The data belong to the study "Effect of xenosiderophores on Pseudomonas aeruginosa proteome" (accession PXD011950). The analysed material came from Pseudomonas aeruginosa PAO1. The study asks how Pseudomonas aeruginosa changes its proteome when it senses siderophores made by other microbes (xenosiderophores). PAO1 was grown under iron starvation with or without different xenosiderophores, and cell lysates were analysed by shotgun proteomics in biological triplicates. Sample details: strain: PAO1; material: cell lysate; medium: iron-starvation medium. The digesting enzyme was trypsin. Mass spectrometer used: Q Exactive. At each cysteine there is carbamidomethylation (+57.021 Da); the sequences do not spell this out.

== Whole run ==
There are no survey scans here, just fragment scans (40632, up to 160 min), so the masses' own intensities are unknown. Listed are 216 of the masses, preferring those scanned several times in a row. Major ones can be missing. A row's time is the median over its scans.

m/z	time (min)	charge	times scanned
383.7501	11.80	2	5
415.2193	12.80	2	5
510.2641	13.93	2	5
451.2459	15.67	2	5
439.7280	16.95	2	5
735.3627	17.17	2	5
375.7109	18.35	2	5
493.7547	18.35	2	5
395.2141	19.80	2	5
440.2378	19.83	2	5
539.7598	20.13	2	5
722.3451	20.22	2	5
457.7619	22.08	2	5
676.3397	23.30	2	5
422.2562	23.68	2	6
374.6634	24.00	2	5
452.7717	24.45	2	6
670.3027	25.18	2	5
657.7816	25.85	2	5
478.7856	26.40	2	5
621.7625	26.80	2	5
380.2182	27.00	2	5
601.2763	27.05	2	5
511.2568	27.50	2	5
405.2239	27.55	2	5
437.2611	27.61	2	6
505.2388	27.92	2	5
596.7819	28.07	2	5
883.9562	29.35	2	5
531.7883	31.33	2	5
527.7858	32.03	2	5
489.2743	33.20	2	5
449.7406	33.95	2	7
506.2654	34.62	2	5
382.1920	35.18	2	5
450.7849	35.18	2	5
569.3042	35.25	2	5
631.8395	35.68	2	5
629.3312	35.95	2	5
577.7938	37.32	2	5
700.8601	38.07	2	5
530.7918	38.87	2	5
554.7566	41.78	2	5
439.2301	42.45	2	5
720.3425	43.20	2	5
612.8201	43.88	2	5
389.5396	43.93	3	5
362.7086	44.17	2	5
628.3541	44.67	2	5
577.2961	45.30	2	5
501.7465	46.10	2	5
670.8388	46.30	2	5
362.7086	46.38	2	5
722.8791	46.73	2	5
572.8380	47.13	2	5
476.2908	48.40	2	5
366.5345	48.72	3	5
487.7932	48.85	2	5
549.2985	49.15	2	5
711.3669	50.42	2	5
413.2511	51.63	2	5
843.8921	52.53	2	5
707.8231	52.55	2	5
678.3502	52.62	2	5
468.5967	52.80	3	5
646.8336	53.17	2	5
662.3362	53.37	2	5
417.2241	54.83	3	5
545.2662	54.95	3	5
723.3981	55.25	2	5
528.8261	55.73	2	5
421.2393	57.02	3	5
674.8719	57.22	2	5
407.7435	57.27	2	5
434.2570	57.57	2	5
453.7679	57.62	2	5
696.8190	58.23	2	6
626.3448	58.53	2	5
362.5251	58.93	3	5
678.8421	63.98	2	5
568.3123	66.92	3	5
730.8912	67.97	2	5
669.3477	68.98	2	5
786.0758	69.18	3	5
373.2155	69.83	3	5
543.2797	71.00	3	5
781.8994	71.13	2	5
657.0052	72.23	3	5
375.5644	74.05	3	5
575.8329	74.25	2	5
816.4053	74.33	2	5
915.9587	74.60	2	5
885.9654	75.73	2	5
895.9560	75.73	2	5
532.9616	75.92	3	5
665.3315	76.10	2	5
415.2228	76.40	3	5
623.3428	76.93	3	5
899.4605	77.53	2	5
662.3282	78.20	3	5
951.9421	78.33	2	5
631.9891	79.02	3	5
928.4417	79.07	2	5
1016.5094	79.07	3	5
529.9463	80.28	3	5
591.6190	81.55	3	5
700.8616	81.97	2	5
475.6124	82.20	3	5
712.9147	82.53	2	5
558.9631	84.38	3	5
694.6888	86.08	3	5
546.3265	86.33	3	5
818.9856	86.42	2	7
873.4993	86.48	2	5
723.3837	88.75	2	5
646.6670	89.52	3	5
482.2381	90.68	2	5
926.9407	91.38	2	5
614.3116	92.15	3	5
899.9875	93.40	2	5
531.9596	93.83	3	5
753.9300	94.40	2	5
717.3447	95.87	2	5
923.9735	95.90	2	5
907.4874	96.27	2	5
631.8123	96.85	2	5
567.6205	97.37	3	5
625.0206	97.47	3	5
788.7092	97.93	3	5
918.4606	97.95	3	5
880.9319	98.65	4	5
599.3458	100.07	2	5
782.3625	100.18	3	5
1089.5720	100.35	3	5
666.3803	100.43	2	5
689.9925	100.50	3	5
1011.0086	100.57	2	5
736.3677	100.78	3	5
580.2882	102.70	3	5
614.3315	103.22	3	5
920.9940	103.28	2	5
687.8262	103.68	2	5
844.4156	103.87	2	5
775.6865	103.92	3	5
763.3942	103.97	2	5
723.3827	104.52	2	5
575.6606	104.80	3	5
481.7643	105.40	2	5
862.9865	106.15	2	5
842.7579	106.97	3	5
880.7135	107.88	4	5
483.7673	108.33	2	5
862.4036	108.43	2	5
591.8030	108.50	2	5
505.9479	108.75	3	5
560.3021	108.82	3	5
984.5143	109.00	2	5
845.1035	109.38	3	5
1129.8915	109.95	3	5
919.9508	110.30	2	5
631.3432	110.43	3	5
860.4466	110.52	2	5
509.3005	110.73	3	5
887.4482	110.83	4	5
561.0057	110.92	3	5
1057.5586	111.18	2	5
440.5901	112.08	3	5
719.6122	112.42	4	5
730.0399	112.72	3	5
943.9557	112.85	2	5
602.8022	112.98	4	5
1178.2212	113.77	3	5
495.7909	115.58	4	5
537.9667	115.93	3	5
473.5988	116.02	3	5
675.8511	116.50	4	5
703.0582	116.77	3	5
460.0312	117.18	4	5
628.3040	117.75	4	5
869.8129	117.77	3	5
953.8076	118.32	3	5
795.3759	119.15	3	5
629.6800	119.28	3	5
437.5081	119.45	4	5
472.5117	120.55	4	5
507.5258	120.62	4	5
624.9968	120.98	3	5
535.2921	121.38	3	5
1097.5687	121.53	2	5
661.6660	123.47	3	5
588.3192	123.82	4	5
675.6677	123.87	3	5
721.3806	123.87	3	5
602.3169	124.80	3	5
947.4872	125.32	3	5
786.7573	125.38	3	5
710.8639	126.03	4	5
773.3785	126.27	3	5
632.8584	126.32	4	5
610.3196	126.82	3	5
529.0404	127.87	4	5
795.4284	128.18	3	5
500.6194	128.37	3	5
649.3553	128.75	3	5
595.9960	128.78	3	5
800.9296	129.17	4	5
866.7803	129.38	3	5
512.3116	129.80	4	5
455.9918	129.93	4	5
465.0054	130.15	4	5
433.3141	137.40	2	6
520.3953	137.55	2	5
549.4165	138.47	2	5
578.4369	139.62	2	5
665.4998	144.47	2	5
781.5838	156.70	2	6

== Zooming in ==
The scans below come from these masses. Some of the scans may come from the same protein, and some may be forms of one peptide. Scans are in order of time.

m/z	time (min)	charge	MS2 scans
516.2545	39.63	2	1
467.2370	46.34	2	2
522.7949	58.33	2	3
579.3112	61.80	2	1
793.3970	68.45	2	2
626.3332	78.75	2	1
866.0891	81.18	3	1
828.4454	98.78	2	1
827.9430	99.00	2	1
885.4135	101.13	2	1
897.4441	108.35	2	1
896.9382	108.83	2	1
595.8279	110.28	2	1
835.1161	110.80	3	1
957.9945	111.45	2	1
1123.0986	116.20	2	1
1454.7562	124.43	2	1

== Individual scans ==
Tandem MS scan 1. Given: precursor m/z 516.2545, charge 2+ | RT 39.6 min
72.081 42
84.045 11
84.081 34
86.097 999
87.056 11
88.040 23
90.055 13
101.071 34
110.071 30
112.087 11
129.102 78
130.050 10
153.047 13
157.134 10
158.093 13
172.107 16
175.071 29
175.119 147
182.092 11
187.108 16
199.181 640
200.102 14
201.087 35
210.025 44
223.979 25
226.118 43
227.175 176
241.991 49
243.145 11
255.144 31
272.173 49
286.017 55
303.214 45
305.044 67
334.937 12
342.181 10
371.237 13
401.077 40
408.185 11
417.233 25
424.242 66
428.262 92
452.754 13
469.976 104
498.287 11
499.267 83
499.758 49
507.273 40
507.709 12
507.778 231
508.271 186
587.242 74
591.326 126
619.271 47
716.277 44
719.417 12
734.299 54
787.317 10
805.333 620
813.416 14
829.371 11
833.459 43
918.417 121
Potential peptides:
1. IIADREDEA, very strong
Protein: Cell division ATP-binding protein FtsE (ftsE, Q9I6C0)
Matched peaks:
| m/z | ion |
|---|---|
| 90.055 | y1 |
| 619.271 | y5 |
| 734.299 | y6 |
| 805.333 | y7 |
| 918.417 | y8 |
| 227.175 | b2 |
| 813.416 | b7 |
| 201.087 | y2-H2O |
| 716.277 | y6-H2O |
| 787.317 | y7-H2O |
| 199.181 | a2 |
| 84.045 | E-H2O immonium |
| 86.097 | L/I immonium |
| 88.040 | D immonium |
| 112.087 | R-NH3 immonium |

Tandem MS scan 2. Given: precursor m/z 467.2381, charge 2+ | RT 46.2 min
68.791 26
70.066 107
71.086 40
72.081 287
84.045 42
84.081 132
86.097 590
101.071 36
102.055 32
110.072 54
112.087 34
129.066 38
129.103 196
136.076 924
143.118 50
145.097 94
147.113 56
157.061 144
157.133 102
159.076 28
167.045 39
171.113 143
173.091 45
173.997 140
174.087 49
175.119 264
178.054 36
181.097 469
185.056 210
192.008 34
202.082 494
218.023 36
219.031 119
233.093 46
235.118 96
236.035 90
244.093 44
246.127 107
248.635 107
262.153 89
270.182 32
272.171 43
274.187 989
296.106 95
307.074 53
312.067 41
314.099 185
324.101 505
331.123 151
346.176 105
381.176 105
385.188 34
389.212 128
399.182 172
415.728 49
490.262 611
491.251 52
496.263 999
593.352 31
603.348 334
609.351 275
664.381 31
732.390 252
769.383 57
Potential peptides:
1. SNELTDVR, strong
Protein: Uncharacterized protein (CAZ10_37945, A0A241XEM9)
Matched peaks:
| m/z | ion |
|---|---|
| 175.119 | y1 |
| 274.187 | y2 |
| 389.212 | y3 |
| 490.262 | y4 |
| 603.348 | y5 |
| 732.390 | y6 |
| 202.082 | b2 |
| 331.123 | b3 |
| 185.056 | b2-NH3 |
| 314.099 | b3-NH3 |
| 174.087 | a2 |
| 244.093 | internal-NE |
| 72.081 | V immonium |
| 84.045 | E-H2O immonium |
| 86.097 | L/I immonium |
| 102.055 | E immonium |
| 112.087 | R-NH3 immonium |

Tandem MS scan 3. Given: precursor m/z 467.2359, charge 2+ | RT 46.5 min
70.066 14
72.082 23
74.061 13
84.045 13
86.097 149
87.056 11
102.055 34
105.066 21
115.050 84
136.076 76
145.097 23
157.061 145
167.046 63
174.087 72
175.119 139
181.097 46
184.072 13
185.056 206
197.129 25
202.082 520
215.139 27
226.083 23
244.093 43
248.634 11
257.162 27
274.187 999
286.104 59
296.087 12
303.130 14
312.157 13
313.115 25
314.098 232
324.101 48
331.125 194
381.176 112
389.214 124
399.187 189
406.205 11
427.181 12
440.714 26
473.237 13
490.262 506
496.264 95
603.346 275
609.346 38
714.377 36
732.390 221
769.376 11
The same precursor as scan 2 and at about the same time. Shared peaks include that scan's b2, b3, y1, y2, y3, y4, y5 and y6.
Potential peptides:
1. SNELTDVR, very strong
Protein: Uncharacterized protein (CAZ10_37945, A0A241XEM9)
Matched peaks:
| m/z | ion |
|---|---|
| 175.119 | y1 |
| 274.187 | y2 |
| 389.214 | y3 |
| 490.262 | y4 |
| 603.346 | y5 |
| 732.390 | y6 |
| 202.082 | b2 |
| 331.125 | b3 |
| 257.162 | y2-NH3 |
| 473.237 | y4-NH3 |
| 714.377 | y6-H2O |
| 184.072 | b2-H2O |
| 185.056 | b2-NH3 |
| 313.115 | b3-H2O |
| 314.098 | b3-NH3 |
| 427.181 | b4-NH3 |
| 174.087 | a2 |
| 303.130 | a3 |
| 197.129 | internal-LT-H2O |
| 215.139 | internal-LT |
| 226.083 | internal-NE-H2O |
| 244.093 | internal-NE |
| 72.082 | V immonium |
| 74.061 | T immonium |
| 84.045 | E-H2O immonium |
| 86.097 | L/I immonium |
| 87.056 | N immonium |
| 102.055 | E immonium |

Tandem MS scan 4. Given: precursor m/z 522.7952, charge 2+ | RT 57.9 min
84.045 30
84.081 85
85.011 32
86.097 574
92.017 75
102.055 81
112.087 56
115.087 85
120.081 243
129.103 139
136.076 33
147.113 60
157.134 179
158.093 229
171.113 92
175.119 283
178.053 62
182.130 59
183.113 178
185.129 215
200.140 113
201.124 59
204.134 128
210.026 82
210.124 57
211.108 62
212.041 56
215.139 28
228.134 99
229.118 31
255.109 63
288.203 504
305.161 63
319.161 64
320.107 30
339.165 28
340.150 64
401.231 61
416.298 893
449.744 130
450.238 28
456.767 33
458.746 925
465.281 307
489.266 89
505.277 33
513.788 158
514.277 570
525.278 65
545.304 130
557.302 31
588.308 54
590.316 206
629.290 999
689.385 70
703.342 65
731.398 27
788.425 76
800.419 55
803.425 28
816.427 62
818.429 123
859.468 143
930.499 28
Potential peptides:
1. IAAGSVGIAER via the M+1 peak, weak
2. LAAGSVGIAER via the M+1 peak, weak
The sequence fits with Ile and with Leu.
Protein: Carboxyltransferase domain-containing protein (PA2111, Q9I204), if the peptide is right
Matched peaks under the best match:
| m/z | ion |
|---|---|
| 175.119 | y1 |
| 545.304 | y5 |
| 731.398 | y7 |
| 788.425 | y8 |
| 859.468 | y9 |
| 930.499 | y10 |
| 185.129 | b2 |
| 158.093 | y1-NH3 |
| 157.134 | a2 |
| 513.788 | p-NH3 2+ |
| 84.045 | E-H2O immonium |
| 86.097 | L/I immonium |
| 102.055 | E immonium |
| 112.087 | R-NH3 immonium |

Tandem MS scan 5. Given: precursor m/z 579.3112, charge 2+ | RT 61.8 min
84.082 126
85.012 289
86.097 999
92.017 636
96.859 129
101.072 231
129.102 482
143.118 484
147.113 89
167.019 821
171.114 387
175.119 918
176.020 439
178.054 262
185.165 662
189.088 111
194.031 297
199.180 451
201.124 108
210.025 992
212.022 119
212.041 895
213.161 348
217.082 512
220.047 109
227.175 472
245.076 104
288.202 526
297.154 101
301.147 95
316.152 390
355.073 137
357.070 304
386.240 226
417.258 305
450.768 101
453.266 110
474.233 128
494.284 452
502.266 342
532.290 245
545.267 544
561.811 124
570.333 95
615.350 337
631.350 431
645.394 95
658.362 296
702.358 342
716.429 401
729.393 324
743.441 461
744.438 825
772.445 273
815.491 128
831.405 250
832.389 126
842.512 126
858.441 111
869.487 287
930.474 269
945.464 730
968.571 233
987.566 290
Potential peptides:
1. VLSEAIASPDR, very strong
Protein: PhnB-like domain-containing protein (PA2721, Q9I0C1)
Matched peaks:
| m/z | ion |
|---|---|
| 175.119 | y1 |
| 474.233 | y4 |
| 545.267 | y5 |
| 658.362 | y6 |
| 729.393 | y7 |
| 858.441 | y8 |
| 945.464 | y9 |
| 213.161 | b2 |
| 185.165 | a2 |
| 86.097 | L/I immonium |

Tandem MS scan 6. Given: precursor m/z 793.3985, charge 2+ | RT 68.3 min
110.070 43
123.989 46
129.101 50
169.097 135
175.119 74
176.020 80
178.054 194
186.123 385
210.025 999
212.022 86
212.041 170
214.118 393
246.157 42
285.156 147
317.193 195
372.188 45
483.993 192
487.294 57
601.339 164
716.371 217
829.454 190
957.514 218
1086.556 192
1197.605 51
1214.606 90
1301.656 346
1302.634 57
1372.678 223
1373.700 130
Potential peptides:
1. NVASQEQLDNAVAAR, very strong
Protein: Probable Resistance-Nodulation-Cell Division (RND) efflux membrane fusion protein (mexH, Q9HWH5)
Matched peaks:
| m/z | ion |
|---|---|
| 175.119 | y1 |
| 246.157 | y2 |
| 317.193 | y3 |
| 487.294 | y5 |
| 601.339 | y6 |
| 716.371 | y7 |
| 829.454 | y8 |
| 957.514 | y9 |
| 1086.556 | y10 |
| 1214.606 | y11 |
| 1301.656 | y12 |
| 1372.678 | y13 |
| 214.118 | b2 |
| 285.156 | b3 |
| 372.188 | b4 |
| 186.123 | a2 |

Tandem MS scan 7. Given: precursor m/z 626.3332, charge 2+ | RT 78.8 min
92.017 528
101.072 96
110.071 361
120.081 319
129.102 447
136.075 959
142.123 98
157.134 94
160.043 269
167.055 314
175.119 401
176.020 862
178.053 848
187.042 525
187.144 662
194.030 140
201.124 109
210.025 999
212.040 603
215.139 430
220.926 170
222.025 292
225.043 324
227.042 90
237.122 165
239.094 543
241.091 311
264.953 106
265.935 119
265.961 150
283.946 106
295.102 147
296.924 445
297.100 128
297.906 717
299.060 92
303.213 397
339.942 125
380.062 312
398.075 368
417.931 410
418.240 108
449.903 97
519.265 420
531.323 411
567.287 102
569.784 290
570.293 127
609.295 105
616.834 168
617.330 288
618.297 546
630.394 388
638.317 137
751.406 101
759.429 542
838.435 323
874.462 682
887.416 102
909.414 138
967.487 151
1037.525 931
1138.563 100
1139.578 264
Potential peptides:
1. LTYDEVLDRK, very strong
Protein: Uridylate kinase (pyrH, O82852)
Matched peaks:
| m/z | ion |
|---|---|
| 303.213 | y2 |
| 418.240 | y3 |
| 531.323 | y4 |
| 630.394 | y5 |
| 759.429 | y6 |
| 874.462 | y7 |
| 1037.525 | y8 |
| 519.265 | y8 2+ |
| 1138.563 | y9 |
| 569.784 | y9 2+ |
| 215.139 | b2 |
| 129.102 | y1-H2O |
| 187.144 | a2 |
| 617.330 | p-H2O 2+ |
| 136.075 | Y immonium |

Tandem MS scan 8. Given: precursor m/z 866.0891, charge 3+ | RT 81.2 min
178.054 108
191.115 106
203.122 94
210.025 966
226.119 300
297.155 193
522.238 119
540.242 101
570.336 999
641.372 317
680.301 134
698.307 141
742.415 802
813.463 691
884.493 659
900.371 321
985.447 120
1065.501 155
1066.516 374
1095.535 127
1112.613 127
Potential peptides: no peptide assigned
A peptide near this m/z would explain some peaks: ENPQASAPQAADSSQDLAATAPGQLR, 3+, precursor 865.42. Ions: b5 540.242, y5 570.336, y6 641.372, b7 698.307, y8 813.463, y9 884.493, b11 1065.501, y11 1112.613

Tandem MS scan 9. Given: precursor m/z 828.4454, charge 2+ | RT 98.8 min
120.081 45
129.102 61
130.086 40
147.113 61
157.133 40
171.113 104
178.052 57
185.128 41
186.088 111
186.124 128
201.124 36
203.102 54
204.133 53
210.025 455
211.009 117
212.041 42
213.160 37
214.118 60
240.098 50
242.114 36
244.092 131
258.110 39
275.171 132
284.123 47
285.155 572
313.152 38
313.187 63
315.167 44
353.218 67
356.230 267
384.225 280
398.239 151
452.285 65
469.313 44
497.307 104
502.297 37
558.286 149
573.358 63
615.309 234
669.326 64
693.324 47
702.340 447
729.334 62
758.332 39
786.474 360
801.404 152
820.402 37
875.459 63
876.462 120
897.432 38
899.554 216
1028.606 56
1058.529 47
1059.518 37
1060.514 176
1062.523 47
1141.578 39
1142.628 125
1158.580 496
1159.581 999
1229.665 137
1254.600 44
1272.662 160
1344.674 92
Potential peptides:
1. VANVLPGEPFEAVQGK via the M+1 peak, very strong
Protein: Probable chaperone (PA2725, Q9I0B7)
Matched peaks:
| m/z | ion |
|---|---|
| 147.113 | y1 |
| 204.133 | y2 |
| 502.297 | y5 |
| 875.459 | y8 |
| 1158.580 | y11 |
| 171.113 | b2 |
| 285.155 | b3 |
| 384.225 | b4 |
| 497.307 | b5 |
| 129.102 | y1-H2O |
| 130.086 | y1-NH3 |
| 186.124 | y2-H2O |
| 315.167 | y3-NH3 |
| 356.230 | a4 |
| 469.313 | a5 |
| 284.123 | internal-PGE |
| 398.239 | internal-ANVL |
| 120.081 | F immonium |
| 876.462 | y8 isotope |
| 1159.581 | y11 isotope |

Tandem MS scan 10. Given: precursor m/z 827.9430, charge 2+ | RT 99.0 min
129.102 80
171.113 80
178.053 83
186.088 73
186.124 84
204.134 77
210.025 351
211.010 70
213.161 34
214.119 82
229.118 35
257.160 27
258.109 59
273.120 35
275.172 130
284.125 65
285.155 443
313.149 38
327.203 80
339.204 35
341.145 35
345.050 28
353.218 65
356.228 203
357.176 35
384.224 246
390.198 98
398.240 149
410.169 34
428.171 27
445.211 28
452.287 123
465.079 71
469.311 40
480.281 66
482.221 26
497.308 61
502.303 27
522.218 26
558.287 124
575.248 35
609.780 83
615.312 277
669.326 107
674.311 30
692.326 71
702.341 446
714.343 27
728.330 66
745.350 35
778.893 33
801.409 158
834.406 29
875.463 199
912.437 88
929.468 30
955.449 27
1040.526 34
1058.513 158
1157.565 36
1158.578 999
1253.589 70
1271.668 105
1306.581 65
Potential peptides:
1. VANVLPGEPFEAVQGK, strong
Protein: Probable chaperone (PA2725, Q9I0B7)
Matched peaks:
| m/z | ion |
|---|---|
| 204.134 | y2 |
| 502.303 | y5 |
| 875.463 | y8 |
| 1158.578 | y11 |
| 1271.668 | y12 |
| 171.113 | b2 |
| 285.155 | b3 |
| 384.224 | b4 |
| 497.308 | b5 |
| 129.102 | y1-H2O |
| 186.124 | y2-H2O |
| 480.281 | b5-NH3 |
| 257.160 | a3 |
| 356.228 | a4 |
| 469.311 | a5 |
| 284.125 | internal-PGE |
| 327.203 | internal-NVL |
| 398.240 | internal-ANVL |
| 445.211 | internal-PFEA |

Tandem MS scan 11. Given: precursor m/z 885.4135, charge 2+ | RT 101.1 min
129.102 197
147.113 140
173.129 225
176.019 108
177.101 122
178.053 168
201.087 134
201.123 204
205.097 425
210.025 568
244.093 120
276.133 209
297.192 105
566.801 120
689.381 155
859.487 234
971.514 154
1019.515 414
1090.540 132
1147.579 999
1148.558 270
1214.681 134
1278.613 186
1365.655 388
Potential peptides:
1. GFAESMGACGLQLETAK, very strong
Protein: Probable acetyltransferase (PA0483, Q9I635)
Matched peaks:
| m/z | ion |
|---|---|
| 147.113 | y1 |
| 689.381 | y6 |
| 859.487 | y8 |
| 1019.515 | y9 |
| 1147.579 | y11 |
| 1278.613 | y12 |
| 1365.655 | y13 |
| 205.097 | b2 |
| 276.133 | b3 |
| 129.102 | y1-H2O |
| 201.123 | y2-NH3 |
| 177.101 | a2 |
| 201.087 | internal-AE |

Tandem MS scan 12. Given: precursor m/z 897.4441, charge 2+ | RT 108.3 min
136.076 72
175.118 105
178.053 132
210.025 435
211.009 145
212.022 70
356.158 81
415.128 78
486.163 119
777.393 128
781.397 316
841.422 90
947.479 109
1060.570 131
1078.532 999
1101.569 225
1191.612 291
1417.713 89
Potential peptides:
1. QMGDAVLPAEPPEWPR via the M+1 peak, strong
Protein: Pyruvate kinase (ALP65_00209, A0A3M5DP23)
Matched peaks:
| m/z | ion |
|---|---|
| 175.118 | y1 |
| 781.397 | y6 |
| 1078.532 | y9 |
| 1191.612 | y10 |
| 415.128 | b4-NH3 |
| 486.163 | b5-NH3 |

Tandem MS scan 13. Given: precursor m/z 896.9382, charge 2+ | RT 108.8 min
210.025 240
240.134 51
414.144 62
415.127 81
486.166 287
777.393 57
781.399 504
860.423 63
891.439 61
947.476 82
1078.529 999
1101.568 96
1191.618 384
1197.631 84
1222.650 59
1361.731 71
Potential peptides:
1. QMGDAVLPAEPPEWPR, strong
Protein: Pyruvate kinase (ALP65_00209, A0A3M5DP23)
Matched peaks:
| m/z | ion |
|---|---|
| 781.399 | y6 |
| 1078.529 | y9 |
| 1191.618 | y10 |
| 1361.731 | y12 |
| 414.144 | b4-H2O |
| 415.127 | b4-NH3 |
| 486.166 | b5-NH3 |

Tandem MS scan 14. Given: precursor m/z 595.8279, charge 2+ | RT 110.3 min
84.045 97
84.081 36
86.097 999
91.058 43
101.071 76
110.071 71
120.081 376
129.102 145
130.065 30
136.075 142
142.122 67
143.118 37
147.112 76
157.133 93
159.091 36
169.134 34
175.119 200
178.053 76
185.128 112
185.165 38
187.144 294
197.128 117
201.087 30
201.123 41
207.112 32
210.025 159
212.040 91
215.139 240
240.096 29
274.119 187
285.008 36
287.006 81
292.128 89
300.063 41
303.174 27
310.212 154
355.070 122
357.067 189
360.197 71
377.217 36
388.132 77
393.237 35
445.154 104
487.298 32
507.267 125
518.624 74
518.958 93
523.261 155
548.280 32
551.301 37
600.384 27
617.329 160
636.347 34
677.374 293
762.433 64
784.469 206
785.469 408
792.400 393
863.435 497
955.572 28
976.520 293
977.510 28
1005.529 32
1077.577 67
Potential peptides:
1. LTLADGLFGQR, very strong
Protein: Arylamine N-acetyltransferase (PA4827, Q9HUY3)
Matched peaks:
| m/z | ion |
|---|---|
| 175.119 | y1 |
| 303.174 | y2 |
| 360.197 | y3 |
| 507.267 | y4 |
| 677.374 | y6 |
| 792.400 | y7 |
| 863.435 | y8 |
| 976.520 | y9 |
| 1077.577 | y10 |
| 215.139 | b2 |
| 197.128 | b2-H2O |
| 310.212 | b3-H2O |
| 187.144 | a2 |
| 157.133 | internal-LA-CO |
| 185.128 | internal-LA |
| 84.045 | Q-NH3 immonium |
| 86.097 | L/I immonium |
| 101.071 | Q immonium |
| 120.081 | F immonium |

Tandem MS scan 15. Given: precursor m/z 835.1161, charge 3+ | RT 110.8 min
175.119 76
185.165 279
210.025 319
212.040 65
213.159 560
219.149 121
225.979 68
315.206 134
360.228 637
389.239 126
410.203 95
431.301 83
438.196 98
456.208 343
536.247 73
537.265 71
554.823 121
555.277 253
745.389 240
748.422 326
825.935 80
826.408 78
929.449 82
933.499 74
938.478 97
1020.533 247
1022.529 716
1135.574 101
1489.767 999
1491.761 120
Potential peptides:
1. VLFVPATADVPGSLACSAQTIKEK via the M+1 peak, strong
Protein: Type 4 fimbrial biogenesis protein PilW (pilW, G3XD15)
Matched peaks:
| m/z | ion |
|---|---|
| 1135.574 | y10 |
| 1489.767 | y14 |
| 745.389 | y14 2+ |
| 938.478 | y18 2+ |
| 1022.529 | y20 2+ |
| 213.159 | b2 |
| 360.228 | b3 |
| 185.165 | a2 |
| 456.208 | internal-PATAD |
| 555.277 | internal-PATADV |

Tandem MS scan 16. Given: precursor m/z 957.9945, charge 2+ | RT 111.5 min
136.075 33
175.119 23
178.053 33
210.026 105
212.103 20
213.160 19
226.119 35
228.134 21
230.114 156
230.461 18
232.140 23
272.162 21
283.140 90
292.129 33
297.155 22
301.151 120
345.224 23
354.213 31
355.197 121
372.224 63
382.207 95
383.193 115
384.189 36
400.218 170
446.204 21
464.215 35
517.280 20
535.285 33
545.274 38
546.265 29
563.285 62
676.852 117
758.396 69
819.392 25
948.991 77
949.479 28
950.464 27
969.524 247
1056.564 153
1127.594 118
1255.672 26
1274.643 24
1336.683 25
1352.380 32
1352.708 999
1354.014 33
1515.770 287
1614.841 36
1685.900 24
Potential peptides:
1. QTAVYPQASPGGWNLLGR, very strong
Protein: Carboxyltransferase domain-containing protein (PA2111, Q9I204)
Matched peaks:
| m/z | ion |
|---|---|
| 175.119 | y1 |
| 232.140 | y2 |
| 345.224 | y3 |
| 969.524 | y9 |
| 1056.564 | y10 |
| 1127.594 | y11 |
| 1352.708 | y13 |
| 676.852 | y13 2+ |
| 1515.770 | y14 |
| 758.396 | y14 2+ |
| 1614.841 | y15 |
| 230.114 | b2 |
| 301.151 | b3 |
| 400.218 | b4 |
| 563.285 | b5 |
| 212.103 | b2-H2O |
| 283.140 | b3-H2O |
| 382.207 | b4-H2O |
| 383.193 | b4-NH3 |
| 545.274 | b5-H2O |
| 372.224 | a4 |
| 535.285 | a5 |
| 948.991 | p-H2O 2+ |
| 949.479 | p-NH3 2+ |
| 226.119 | internal-PQ |
| 228.134 | internal-NL |
| 272.162 | internal-TAV |
| 297.155 | internal-PQA |
| 384.189 | internal-PQAS |
| 136.075 | Y immonium |

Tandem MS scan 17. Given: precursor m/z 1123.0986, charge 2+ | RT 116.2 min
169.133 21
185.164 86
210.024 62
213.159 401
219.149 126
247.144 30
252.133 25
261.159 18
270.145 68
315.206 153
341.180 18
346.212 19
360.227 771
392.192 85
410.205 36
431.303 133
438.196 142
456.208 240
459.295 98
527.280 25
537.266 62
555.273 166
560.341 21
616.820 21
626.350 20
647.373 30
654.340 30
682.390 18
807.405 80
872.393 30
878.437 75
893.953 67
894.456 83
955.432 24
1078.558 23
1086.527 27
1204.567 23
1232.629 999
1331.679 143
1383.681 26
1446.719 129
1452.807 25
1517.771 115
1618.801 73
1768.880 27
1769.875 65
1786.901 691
Potential peptides:
1. VLFVPATADVPGSLACSAQTIK, very strong
Protein: Type 4 fimbrial biogenesis protein PilW (pilW, G3XD15)
Matched peaks:
| m/z | ion |
|---|---|
| 560.341 | y5 |
| 647.373 | y6 |
| 807.405 | y7 |
| 878.437 | y8 |
| 1078.558 | y10 |
| 1232.629 | y12 |
| 616.820 | y12 2+ |
| 1331.679 | y13 |
| 1446.719 | y14 |
| 1517.771 | y15 |
| 1618.801 | y16 |
| 1786.901 | y18 |
| 893.953 | y18 2+ |
| 213.159 | b2 |
| 360.227 | b3 |
| 459.295 | b4 |
| 1768.880 | y18-H2O |
| 1769.875 | y18-NH3 |
| 185.164 | a2 |
| 431.303 | a4 |
| 219.149 | internal-FV-CO |
| 247.144 | internal-FV |
| 252.133 | internal-PAT-H2O |
| 261.159 | internal-LF |
| 270.145 | internal-PAT |
| 341.180 | internal-PATA |
| 456.208 | internal-PATAD |
| 555.273 | internal-PATADV |
| 894.456 | y18 2+ isotope |

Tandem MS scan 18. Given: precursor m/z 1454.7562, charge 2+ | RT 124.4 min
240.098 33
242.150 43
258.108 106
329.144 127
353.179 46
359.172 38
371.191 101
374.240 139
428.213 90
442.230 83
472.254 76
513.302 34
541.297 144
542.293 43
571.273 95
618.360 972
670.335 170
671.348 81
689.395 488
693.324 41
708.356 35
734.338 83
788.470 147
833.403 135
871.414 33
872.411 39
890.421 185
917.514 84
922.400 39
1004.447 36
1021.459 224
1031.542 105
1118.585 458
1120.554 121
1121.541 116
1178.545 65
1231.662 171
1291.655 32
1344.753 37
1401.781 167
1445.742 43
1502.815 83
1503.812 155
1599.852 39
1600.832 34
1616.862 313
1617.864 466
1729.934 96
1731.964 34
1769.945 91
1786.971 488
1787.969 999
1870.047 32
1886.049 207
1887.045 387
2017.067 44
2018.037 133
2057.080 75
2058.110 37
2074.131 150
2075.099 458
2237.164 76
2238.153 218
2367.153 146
Potential peptides: no reliable match

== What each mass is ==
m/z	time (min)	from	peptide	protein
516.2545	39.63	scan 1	IIADREDEA	ftsE
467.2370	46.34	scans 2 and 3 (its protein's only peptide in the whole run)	SNELTDVR	Uncharacterized protein (A0A241XEM9) (rests on one peptide)
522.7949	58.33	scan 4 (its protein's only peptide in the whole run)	IAAGSVGIAER via the M+1 peak (only a guess)	Carboxyltransferase domain-containing protein (Q9I204), if the peptide is right (rests on one peptide)
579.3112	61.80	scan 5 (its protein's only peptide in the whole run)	VLSEAIASPDR	PhnB-like domain-containing protein (Q9I0C1) (rests on one peptide)
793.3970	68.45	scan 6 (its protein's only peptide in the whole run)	NVASQEQLDNAVAAR	mexH (rests on one peptide)
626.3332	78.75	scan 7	LTYDEVLDRK	pyrH
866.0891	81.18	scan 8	unlabelled	-
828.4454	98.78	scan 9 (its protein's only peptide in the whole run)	VANVLPGEPFEAVQGK via the M+1 peak	Probable chaperone (Q9I0B7) (rests on one peptide)
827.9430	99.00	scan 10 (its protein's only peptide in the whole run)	VANVLPGEPFEAVQGK	Probable chaperone (Q9I0B7) (rests on one peptide)
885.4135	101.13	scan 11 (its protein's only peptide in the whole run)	GFAESMGACGLQLETAK	Probable acetyltransferase (Q9I635) (rests on one peptide)
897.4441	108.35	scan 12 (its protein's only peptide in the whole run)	QMGDAVLPAEPPEWPR via the M+1 peak	Pyruvate kinase (A0A3M5DP23) (rests on one peptide)
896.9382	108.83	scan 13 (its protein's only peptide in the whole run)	QMGDAVLPAEPPEWPR	Pyruvate kinase (A0A3M5DP23) (rests on one peptide)
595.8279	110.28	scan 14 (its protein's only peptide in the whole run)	LTLADGLFGQR	Arylamine N-acetyltransferase (Q9HUY3) (rests on one peptide)
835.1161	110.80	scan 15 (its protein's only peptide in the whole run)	VLFVPATADVPGSLACSAQTIKEK via the M+1 peak	pilW (rests on one peptide)
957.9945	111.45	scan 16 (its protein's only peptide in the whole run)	QTAVYPQASPGGWNLLGR	Carboxyltransferase domain-containing protein (Q9I204) (rests on one peptide)
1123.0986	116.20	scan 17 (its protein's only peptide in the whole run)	VLFVPATADVPGSLACSAQTIK	pilW (rests on one peptide)
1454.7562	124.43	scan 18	unlabelled	-

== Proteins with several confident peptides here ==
- Scans 15 and 17: 2 peptides of Type 4 fimbrial biogenesis protein PilW (pilW, G3XD15). These scans cover residues 150-173 of its 274 residues.